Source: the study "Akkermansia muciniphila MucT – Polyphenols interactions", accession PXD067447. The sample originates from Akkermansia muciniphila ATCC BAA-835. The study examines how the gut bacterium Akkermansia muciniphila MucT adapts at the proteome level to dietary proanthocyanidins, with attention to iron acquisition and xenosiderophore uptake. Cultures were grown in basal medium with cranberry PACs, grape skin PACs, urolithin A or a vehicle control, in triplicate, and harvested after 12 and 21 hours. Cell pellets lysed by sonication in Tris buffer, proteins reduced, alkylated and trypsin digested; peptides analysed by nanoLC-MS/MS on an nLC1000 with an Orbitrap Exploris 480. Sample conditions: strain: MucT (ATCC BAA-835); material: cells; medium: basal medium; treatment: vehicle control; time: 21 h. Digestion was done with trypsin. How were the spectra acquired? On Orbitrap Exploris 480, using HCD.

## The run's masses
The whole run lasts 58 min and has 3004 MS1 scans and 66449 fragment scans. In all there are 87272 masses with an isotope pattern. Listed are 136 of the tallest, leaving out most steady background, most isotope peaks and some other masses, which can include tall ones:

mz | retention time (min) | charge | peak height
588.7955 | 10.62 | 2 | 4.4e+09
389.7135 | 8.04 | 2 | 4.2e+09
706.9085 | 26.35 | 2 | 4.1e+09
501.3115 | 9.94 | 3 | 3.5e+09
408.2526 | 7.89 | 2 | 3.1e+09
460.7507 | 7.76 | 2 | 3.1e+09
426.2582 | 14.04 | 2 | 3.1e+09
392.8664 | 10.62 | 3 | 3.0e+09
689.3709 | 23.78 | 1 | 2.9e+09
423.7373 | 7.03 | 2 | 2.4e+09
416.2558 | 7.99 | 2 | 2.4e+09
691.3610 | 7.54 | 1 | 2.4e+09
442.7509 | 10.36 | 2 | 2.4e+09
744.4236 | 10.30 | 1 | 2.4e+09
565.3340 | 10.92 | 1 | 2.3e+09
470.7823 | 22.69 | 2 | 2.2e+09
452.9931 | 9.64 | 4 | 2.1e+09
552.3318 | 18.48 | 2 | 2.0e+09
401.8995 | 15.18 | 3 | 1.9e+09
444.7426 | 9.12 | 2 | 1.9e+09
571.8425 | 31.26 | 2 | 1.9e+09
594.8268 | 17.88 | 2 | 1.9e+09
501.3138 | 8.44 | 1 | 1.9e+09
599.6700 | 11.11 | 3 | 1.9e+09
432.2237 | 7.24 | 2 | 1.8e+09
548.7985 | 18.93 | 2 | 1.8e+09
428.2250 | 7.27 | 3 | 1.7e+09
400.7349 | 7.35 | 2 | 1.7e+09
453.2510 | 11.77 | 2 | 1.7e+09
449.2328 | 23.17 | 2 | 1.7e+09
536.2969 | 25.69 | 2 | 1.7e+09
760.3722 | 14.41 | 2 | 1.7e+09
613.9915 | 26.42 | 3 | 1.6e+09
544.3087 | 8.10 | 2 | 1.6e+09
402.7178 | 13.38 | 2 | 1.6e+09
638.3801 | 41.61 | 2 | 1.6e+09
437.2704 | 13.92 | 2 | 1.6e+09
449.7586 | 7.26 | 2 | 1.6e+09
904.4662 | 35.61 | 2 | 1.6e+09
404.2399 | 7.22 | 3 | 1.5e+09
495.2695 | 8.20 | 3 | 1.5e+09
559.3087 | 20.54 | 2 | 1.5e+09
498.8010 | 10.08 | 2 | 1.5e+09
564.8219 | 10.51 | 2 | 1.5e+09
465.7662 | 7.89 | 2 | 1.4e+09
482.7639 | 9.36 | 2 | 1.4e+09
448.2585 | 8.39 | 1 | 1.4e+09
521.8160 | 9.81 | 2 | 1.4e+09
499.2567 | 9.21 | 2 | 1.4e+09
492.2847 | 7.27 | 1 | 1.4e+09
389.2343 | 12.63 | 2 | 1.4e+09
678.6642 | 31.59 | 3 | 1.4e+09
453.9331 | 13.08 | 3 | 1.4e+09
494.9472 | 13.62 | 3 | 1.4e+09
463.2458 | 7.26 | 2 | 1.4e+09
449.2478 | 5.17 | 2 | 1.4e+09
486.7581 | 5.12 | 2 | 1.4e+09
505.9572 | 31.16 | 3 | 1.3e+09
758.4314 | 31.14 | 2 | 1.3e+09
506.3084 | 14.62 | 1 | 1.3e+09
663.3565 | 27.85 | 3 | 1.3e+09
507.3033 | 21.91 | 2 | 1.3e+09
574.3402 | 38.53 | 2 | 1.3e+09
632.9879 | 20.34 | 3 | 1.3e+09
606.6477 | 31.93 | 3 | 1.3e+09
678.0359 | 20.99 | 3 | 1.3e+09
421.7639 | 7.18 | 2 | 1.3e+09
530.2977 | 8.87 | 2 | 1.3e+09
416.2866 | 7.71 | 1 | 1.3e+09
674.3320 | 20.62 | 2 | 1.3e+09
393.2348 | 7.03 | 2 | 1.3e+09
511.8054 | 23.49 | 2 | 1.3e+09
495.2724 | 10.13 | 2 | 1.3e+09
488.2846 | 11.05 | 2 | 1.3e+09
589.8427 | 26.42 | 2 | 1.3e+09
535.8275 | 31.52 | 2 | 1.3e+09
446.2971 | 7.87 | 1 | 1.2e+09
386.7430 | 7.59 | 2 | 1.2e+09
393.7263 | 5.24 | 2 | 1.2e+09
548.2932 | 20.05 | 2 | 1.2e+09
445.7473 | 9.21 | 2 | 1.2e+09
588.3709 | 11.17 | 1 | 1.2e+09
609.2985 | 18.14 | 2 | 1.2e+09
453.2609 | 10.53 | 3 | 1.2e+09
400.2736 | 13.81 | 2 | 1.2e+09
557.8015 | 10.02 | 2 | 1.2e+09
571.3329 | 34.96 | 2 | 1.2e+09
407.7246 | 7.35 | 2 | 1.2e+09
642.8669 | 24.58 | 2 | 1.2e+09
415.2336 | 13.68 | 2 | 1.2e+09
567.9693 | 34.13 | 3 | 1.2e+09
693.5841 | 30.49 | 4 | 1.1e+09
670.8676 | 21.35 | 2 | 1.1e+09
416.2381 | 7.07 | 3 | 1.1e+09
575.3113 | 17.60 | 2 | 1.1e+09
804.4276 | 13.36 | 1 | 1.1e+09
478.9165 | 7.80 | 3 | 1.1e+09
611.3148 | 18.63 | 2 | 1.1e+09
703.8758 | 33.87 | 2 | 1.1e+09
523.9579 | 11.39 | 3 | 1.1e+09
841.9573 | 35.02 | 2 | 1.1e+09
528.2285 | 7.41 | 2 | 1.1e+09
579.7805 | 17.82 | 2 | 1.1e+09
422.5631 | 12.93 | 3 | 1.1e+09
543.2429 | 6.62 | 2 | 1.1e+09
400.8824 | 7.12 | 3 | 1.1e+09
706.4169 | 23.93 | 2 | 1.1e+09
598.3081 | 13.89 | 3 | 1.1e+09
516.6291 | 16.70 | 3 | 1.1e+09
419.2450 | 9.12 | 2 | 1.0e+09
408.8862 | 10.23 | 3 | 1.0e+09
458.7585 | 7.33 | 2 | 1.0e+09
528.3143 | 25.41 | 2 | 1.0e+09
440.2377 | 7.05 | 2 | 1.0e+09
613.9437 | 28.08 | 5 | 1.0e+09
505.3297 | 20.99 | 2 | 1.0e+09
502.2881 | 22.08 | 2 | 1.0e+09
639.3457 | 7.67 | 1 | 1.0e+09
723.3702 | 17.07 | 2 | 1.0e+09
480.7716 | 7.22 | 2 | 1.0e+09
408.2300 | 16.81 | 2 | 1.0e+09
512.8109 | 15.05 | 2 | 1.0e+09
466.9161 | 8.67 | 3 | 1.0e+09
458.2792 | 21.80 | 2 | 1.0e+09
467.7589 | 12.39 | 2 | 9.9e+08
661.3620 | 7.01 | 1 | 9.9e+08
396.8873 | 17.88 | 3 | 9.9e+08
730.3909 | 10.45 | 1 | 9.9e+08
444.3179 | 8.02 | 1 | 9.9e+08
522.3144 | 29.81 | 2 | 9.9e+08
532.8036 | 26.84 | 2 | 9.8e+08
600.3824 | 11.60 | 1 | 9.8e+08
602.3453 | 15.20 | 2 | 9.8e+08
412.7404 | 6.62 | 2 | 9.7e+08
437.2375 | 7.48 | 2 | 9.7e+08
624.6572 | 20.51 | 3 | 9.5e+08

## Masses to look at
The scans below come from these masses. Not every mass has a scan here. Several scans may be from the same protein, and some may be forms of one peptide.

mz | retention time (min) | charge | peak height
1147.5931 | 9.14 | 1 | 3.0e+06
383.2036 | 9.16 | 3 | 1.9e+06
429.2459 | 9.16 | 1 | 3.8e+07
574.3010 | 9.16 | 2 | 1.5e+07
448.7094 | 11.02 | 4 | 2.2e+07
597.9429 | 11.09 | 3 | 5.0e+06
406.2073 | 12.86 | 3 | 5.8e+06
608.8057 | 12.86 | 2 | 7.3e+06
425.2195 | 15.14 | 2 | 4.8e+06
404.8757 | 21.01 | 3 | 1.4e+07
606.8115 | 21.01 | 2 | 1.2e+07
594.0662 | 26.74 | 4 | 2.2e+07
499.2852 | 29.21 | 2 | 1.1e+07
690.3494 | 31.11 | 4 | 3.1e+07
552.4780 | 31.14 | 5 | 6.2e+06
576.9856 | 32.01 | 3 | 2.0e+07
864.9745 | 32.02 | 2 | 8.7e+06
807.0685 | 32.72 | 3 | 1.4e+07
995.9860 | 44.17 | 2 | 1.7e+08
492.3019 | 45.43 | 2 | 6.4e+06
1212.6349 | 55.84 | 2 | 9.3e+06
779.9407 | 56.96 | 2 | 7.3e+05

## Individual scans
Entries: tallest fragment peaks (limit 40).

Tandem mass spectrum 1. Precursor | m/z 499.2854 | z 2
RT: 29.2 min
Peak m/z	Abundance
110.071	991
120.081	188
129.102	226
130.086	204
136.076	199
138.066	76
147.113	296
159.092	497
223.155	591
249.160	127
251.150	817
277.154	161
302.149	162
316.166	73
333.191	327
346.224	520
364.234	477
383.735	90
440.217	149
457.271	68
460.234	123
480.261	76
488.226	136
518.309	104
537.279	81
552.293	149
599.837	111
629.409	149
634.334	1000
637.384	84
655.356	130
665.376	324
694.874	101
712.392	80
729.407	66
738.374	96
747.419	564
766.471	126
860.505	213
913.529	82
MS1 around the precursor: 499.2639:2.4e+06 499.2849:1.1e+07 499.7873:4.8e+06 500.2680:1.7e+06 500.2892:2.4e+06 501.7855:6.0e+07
Assignment: HLIPGFWK, firm
Fragment annotation:
Imm-H	110.07
Imm-F	120.08
y1-18	129.10
y1-17	130.09
y1	147.11
Imm-W	159.09
a2	223.16
b2	251.15
int(PGF)	302.15
y2-17	316.17
y2	333.19
b3-18	346.22
b3	364.23
y3	480.26
int(PGFW)	488.23
b5	518.31
y4	537.28
y5	634.33
a6	637.38
b6	665.38
y6	747.42
y7	860.51

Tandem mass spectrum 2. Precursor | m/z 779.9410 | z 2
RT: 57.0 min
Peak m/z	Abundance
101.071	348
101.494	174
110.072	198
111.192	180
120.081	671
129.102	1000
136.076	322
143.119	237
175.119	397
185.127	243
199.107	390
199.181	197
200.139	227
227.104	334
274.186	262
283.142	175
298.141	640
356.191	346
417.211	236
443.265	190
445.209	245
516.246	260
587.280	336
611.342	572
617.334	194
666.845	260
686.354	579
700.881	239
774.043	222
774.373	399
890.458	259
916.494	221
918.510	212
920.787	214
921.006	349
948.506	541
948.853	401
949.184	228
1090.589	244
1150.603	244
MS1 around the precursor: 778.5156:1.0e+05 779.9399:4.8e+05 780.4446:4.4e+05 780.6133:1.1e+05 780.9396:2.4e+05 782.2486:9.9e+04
Assignment: no confident match

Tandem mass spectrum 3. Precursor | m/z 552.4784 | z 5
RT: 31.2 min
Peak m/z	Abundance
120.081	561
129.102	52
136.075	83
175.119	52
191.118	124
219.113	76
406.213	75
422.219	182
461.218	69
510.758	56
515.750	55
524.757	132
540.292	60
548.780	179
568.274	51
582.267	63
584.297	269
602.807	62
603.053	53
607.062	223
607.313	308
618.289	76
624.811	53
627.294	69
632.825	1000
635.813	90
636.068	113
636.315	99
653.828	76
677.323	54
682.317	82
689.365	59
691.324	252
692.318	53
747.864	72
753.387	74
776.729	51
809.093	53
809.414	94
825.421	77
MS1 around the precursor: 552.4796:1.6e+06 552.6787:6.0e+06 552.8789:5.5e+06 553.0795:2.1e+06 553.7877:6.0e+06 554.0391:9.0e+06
Assignment: FADPAQRWHGSQLPAGLDRDAFFR, firm
Fragment annotation:
Imm-F	120.08
y1	175.12
a2	191.12
b2	219.11
y6^2	406.21
y11^3	422.22
b12^3	461.22
y4	540.29
y9^2	548.78
y10^2	584.30
b11-18^2	618.29
b11^2	627.29
y11^2	632.83
b12-18^2	682.32
y12^2	689.37
b12^2	691.32
b13^2	747.86
y20^3	776.73
y15^2	825.42

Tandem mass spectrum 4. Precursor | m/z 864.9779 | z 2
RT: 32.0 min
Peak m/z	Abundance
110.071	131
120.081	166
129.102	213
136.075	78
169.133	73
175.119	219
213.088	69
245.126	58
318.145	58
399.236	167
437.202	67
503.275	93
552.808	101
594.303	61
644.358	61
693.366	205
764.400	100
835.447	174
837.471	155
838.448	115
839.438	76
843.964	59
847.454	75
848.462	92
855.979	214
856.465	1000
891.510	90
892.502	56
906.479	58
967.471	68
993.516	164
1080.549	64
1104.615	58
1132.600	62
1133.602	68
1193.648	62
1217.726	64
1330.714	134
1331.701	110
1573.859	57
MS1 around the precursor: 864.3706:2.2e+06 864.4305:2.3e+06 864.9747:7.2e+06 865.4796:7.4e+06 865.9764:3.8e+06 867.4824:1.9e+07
Assignment: RLEHLIENVLSYSR, firm
Fragment annotation:
Imm-H	110.07
Imm-Y	136.08
y1	175.12
y2-17	245.13
b3	399.24
b8^2	503.28
b9^2	552.81
b11-17^2	644.36
y7	838.45
precursor-18^2	855.98
precursor-17^2	856.47
b7	891.51
y8	967.47
y9	1080.55
b9	1104.62
y10	1193.65
y11	1330.71

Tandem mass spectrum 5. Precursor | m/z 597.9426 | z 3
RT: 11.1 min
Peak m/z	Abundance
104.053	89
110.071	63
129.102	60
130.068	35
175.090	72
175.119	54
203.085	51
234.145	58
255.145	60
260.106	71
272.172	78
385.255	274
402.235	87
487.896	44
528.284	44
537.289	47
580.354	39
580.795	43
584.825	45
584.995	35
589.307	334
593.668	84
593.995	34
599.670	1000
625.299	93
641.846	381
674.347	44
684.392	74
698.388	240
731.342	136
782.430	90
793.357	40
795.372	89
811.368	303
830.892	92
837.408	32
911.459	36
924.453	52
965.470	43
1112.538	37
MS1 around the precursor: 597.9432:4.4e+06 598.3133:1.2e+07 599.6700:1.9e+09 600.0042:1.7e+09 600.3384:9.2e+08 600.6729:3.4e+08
Assignment: MAGAPDHFQYHHQPR, firm
Fragment annotation:
Imm-M	104.05
Imm-H	110.07
a2	175.09
y1	175.12
b2	203.09
y2-17	255.15
b3	260.11
y2	272.17
y4	537.29
y9^2	625.30
y5	674.35
y11^2	731.34
y13^2	795.37
y14^2	830.89
y6	837.41
y7	965.47
y8	1112.54
Probable second peptide in the scan: QRENAPDIPR, charge 2, m/z 598.31; its peaks: y3 385.26, b7 811.37, y8 911.46, b8 924.45

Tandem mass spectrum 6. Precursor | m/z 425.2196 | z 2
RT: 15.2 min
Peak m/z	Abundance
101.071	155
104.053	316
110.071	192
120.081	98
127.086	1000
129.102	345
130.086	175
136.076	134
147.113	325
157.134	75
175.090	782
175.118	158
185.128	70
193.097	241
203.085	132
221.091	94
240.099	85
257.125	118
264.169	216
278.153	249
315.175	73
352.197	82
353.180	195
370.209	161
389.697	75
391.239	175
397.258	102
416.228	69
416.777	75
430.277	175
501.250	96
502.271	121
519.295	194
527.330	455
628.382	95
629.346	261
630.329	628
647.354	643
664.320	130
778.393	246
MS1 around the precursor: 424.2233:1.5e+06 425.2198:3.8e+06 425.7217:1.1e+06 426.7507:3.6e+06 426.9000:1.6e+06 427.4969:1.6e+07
Assignment: AMQQLMK, firm
Fragment annotation:
Imm-Q	101.07
Imm-M	104.05
y1-18	129.10
y1-17	130.09
y1	147.11
a2	175.09
b2	203.09
int(QQ)	257.13
y2	278.15
int(QQL)	370.21
y6^2	389.70
y3	391.24
int(MQQL)	501.25
y4-17	502.27
y4	519.30
y5-17	630.33
y5	647.35
y6	778.39

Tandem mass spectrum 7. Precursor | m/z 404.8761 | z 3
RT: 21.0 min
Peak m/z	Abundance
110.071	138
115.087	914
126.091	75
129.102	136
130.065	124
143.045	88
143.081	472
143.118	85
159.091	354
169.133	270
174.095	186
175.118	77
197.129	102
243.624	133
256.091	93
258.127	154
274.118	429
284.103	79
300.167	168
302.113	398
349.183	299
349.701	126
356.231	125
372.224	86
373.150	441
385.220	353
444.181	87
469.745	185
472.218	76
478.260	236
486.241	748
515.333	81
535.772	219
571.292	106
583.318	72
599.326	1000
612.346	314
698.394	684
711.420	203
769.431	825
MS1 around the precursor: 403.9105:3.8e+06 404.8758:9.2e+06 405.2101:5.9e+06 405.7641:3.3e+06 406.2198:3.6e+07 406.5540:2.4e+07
Assignment: AADWAVLHSSR, firm
Fragment annotation:
Imm-H	110.07
a2	115.09
b2	143.08
Imm-W	159.09
y1	175.12
y4^2	243.62
int(DW-28)	274.12
y5^2	300.17
int(DW)	302.11
y3	349.18
y6^2	349.70
int(ADW)	373.15
y7^2	385.22
y8-17^2	469.75
int(DWAV)	472.22
y8^2	478.26
y4	486.24
y9^2	535.77
y10^2	571.29
y5	599.33
y6	698.39
y7	769.43

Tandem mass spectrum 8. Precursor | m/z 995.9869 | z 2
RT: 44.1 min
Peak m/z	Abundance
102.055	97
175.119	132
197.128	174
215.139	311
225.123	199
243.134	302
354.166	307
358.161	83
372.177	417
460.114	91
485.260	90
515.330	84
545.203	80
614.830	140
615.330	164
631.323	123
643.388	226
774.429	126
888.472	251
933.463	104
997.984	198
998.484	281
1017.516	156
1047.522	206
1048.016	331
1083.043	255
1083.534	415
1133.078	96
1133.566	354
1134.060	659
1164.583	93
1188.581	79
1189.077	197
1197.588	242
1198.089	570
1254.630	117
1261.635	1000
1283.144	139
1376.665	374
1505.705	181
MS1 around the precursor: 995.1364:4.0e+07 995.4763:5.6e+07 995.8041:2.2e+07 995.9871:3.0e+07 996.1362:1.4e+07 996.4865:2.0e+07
Assignment: EIELEDPFENMGAQLVR via the M+1 peak, good
Fragment annotation:
a1	102.06
y1	175.12
a2	215.14
b2-18	225.12
b2	243.13
b3-18	354.17
int(LED)	358.16
b3	372.18
b4	485.26
y4	515.33
y11^2	631.32
y6	643.39
y7	774.43
y8	888.47
y9	1017.52
y10	1164.58
y11	1261.64
y12	1376.67
y13	1505.71

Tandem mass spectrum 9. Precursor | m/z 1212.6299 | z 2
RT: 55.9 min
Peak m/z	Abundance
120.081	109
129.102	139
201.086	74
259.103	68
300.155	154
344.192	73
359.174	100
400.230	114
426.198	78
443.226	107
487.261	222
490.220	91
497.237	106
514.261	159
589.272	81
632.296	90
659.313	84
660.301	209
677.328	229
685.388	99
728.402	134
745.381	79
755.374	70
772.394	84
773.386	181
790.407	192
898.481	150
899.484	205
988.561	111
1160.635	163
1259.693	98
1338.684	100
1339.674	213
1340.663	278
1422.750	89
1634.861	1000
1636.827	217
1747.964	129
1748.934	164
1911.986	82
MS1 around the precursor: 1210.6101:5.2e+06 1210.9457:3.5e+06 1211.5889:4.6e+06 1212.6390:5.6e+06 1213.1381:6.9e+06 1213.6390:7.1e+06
Assignment: GSNLAAYLPDYVTAFIQISPAGR, firm
Fragment annotation:
Imm-F	120.08
b3	259.10
y4	400.23
b5-17	426.20
b5	443.23
y5	487.26
b6-17	497.24
b6	514.26
b7-18	659.31
b7-17	660.30
b7	677.33
y7	728.40
b8-18	772.39
b8-17	773.39
b8	790.41
y9	988.56
y11	1160.64
y12	1259.69
y13	1422.75
y15	1634.86
y16	1747.96

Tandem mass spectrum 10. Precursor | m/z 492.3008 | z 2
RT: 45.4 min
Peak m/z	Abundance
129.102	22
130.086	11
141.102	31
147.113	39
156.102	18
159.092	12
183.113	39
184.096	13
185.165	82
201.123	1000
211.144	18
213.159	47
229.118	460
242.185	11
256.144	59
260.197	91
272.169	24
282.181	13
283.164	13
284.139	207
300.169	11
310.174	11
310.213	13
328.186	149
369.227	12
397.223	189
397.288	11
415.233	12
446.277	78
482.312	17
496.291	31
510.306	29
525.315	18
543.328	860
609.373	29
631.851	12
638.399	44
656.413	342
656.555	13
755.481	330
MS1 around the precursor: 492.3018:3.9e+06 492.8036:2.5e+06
Assignment: DLVIPWLK, good; alternatively DLVIPWIK, speculative
Mass alone cannot separate the I and L versions.
Fragment annotation under the best match:
y1-18	129.10
y1-17	130.09
y1	147.11
Imm-W	159.09
int(LV-28)	185.17
a2	201.12
int(IP)	211.14
int(LV)	213.16
b2	229.12
y2-18	242.19
int(PW-28)	256.14
y2	260.20
y4^2	272.17
int(PW)	284.14
int(WL)	300.17
b3-18	310.17
int(VIP)	310.21
b3	328.19
int(IPW)	397.22
y3	446.28
int(VIPW)	496.29
int(IPWL)	510.31
y4-18	525.32
y4	543.33
y5	656.41
y6	755.48

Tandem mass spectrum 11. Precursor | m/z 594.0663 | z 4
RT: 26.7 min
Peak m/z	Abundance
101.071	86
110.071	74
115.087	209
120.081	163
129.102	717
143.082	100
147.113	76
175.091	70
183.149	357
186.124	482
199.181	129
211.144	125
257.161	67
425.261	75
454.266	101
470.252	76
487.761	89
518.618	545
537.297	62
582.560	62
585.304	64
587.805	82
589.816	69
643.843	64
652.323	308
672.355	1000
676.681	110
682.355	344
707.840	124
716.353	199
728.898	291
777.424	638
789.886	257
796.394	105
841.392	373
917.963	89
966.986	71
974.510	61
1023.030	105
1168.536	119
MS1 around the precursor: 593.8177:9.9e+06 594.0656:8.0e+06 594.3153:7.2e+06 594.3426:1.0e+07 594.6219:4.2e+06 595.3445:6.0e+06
Assignment: no confident match

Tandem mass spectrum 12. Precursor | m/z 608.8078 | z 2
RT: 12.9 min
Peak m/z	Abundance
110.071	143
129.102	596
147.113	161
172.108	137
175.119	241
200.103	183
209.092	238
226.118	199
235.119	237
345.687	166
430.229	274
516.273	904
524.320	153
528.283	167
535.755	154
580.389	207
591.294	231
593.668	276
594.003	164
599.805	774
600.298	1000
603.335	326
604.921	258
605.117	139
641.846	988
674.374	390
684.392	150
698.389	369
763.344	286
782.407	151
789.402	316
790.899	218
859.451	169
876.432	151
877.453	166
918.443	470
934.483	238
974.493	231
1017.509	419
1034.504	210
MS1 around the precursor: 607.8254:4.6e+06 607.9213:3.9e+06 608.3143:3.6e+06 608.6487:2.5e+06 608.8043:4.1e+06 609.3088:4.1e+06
Assignment: QAVEDAGWGRK, firm
Fragment annotation:
y1-18	129.10
y1	147.11
a2	172.11
b2	200.10
b10^2	535.76
precursor-18^2	599.81
precursor-17^2	600.30
y5	603.34
y6	674.37
y7	789.40
y8	918.44
y9	1017.51

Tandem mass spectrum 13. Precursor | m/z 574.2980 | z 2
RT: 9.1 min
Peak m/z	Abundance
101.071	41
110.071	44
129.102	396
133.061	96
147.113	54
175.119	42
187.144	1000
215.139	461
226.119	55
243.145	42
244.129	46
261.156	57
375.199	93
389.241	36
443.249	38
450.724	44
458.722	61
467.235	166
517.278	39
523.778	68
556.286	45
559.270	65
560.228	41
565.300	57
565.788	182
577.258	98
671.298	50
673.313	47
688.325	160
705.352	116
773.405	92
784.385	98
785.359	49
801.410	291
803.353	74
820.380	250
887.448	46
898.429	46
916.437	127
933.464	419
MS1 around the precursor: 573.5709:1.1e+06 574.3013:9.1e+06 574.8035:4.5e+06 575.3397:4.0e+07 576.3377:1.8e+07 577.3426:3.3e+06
Assignment: TLLDKSDNKN, good
Fragment annotation:
y1	133.06
a2	187.14
b2	215.14
y2-18	243.15
y2-17	244.13
y2	261.16
y3	375.20
b4	443.25
y8-17^2	458.72
y8^2	467.24
y9^2	523.78
y5-17	560.23
precursor-18^2	565.30
precursor-17^2	565.79
y5	577.26
y6-17	688.33
y6	705.35
b7	773.41
y7-17	803.35
y7	820.38
b8	887.45
y8-17	916.44
y8	933.46

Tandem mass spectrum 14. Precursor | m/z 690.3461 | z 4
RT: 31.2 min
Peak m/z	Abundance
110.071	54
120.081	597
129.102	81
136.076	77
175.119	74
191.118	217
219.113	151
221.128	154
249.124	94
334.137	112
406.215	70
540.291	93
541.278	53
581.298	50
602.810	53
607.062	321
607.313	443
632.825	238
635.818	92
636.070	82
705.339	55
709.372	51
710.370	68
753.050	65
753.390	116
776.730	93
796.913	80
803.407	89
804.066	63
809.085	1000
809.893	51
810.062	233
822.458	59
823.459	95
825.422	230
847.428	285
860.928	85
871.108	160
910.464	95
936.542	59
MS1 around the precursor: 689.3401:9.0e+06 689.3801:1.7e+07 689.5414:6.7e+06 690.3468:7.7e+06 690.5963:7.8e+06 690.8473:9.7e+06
Same neutral mass as scan 3, in a different charge state and at about the same time. The peaks in common include that scan's b2, y1, y4, y6^2, y11^2, y15^2 and y20^3.
Assignment: FADPAQRWHGSQLPAGLDRDAFFR, firm
Fragment annotation:
Imm-H	110.07
Imm-F	120.08
y1	175.12
a2	191.12
b2	219.11
b3	334.14
y6^2	406.22
y4	540.29
y21^4	607.06
y21^4 13C	607.31
y11^2	632.83
y22^4	635.82
y22^4 13C	636.07
y18^3	710.37
y19^3	753.05
y13^2	753.39
y20^3	776.73
y14^2	796.91
y21^3	809.09
y15^2	825.42
y22^3	847.43
y23^3	871.11

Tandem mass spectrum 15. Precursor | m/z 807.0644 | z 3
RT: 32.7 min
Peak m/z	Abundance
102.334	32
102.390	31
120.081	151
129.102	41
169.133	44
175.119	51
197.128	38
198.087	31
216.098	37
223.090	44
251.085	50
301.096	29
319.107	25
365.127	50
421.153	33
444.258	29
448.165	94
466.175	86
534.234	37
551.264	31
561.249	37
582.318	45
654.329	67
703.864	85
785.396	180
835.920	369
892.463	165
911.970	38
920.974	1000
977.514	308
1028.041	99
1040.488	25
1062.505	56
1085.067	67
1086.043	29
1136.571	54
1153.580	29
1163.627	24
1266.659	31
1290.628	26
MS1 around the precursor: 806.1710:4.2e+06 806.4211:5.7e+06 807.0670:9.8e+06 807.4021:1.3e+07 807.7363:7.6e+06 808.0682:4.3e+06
Assignment: unknown

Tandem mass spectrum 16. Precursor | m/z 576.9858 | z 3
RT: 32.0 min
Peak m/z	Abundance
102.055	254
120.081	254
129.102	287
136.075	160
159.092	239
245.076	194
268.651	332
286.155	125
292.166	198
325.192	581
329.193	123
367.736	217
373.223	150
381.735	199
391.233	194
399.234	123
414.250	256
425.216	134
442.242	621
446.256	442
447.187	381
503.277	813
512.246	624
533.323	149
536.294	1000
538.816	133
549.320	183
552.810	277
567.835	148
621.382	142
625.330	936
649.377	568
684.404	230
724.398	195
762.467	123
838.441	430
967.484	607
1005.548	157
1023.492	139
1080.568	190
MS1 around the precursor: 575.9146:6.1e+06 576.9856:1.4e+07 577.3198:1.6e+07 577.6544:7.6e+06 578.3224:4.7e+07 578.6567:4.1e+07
The same neutral mass as scan 4, in a different charge state and at about the same time. The peaks in common include scan 4's b3, b8^2, b9^2, y7, y8 and y9.
Assignment: RLEHLIENVLSYSR, firm
Fragment annotation:
Imm-E	102.06
Imm-Y	136.08
b4^2	268.65
b5^2	325.19
b6-17^2	373.22
b6^2	381.74
b3	399.23
y3	425.22
b7^2	446.26
b8^2	503.28
y4	512.25
b4	536.29
b9^2	552.81
a5	621.38
y5	625.33
b5	649.38
y6	724.40
b6	762.47
y7	838.44
y8	967.48
b8	1005.55
y9	1080.57

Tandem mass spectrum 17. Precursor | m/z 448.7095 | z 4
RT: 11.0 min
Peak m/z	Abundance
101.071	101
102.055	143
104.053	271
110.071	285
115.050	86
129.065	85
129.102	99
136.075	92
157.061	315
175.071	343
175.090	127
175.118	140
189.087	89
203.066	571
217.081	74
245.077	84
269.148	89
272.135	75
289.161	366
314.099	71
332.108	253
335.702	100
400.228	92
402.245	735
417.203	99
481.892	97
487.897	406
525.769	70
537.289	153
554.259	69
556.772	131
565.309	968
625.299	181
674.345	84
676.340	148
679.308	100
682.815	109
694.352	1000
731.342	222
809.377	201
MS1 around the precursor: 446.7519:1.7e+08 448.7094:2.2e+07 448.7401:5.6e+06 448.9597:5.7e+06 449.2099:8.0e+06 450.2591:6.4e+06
Same neutral mass as scan 5, at another charge and at about the same time. Recurring here: scan 5's y1, y4, y5, y9^2 and y11^2.
Assignment: MAGAPDHFQYHHQPR, firm
Fragment annotation:
Imm-Q	101.07
Imm-M	104.05
Imm-H	110.07
Imm-Y	136.08
a2	175.09
y1	175.12
y4^2	269.15
y3	400.23
y9^3	417.20
y11^3	487.90
y4	537.29
y14^3	554.26
y8^2	556.77
y9^2	625.30
y5	674.35
y10^2	682.82
y11^2	731.34

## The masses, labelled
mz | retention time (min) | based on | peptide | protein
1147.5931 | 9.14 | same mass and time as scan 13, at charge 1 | TLLDKSDNKN | Abhydrolase family protein (B2UKU2)
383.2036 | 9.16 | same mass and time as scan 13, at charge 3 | TLLDKSDNKN | Abhydrolase family protein (B2UKU2)
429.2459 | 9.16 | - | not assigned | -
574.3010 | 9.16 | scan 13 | TLLDKSDNKN | Abhydrolase family protein (B2UKU2)
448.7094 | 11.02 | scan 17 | MAGAPDHFQYHHQPR | Abhydrolase family protein (B2UKU2)
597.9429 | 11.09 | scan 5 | MAGAPDHFQYHHQPR | Abhydrolase family protein (B2UKU2)
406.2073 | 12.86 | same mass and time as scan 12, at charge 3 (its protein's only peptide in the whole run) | QAVEDAGWGRK | Beta-ketoacyl synthase (B2UKU3) (rests on one peptide)
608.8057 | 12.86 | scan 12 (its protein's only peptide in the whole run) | QAVEDAGWGRK | Beta-ketoacyl synthase (B2UKU3) (rests on one peptide)
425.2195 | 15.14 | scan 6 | AMQQLMK | Abhydrolase family protein (B2UKU2)
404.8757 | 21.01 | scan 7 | AADWAVLHSSR | Abhydrolase family protein (B2UKU2)
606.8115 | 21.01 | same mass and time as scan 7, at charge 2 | AADWAVLHSSR | Abhydrolase family protein (B2UKU2)
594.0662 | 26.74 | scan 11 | not assigned | -
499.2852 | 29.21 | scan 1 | HLIPGFWK | Abhydrolase family protein (B2UKU2)
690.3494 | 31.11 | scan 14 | FADPAQRWHGSQLPAGLDRDAFFR | Abhydrolase family protein (B2UKU2)
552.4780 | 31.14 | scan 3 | FADPAQRWHGSQLPAGLDRDAFFR | Abhydrolase family protein (B2UKU2)
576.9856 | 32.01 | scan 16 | RLEHLIENVLSYSR | histidine kinase (B2UMI9)
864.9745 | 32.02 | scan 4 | RLEHLIENVLSYSR | histidine kinase (B2UMI9)
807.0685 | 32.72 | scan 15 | not assigned | -
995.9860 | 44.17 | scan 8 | EIELEDPFENMGAQLVR via the M+1 peak | groEL
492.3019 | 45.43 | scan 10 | DLVIPWLK | Abhydrolase family protein (B2UKU2)
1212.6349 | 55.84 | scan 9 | GSNLAAYLPDYVTAFIQISPAGR | histidine kinase (B2UMI9)
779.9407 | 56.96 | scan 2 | not assigned | -

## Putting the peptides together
- Scans 1, 3, 5, 6, 7, 10, 13, 14 and 17: 7 peptides of Abhydrolase family protein (Amuc_1391, B2UKU2). These scans cover residues 32-42, 86-92, 315-322, 358-396 and 410-427 of its 427 residues.
- Scans 4, 9 and 16: 2 peptides of histidine kinase (Amuc_1727, B2UMI9). These scans cover residues 99-121 and 368-381 of its 545 residues.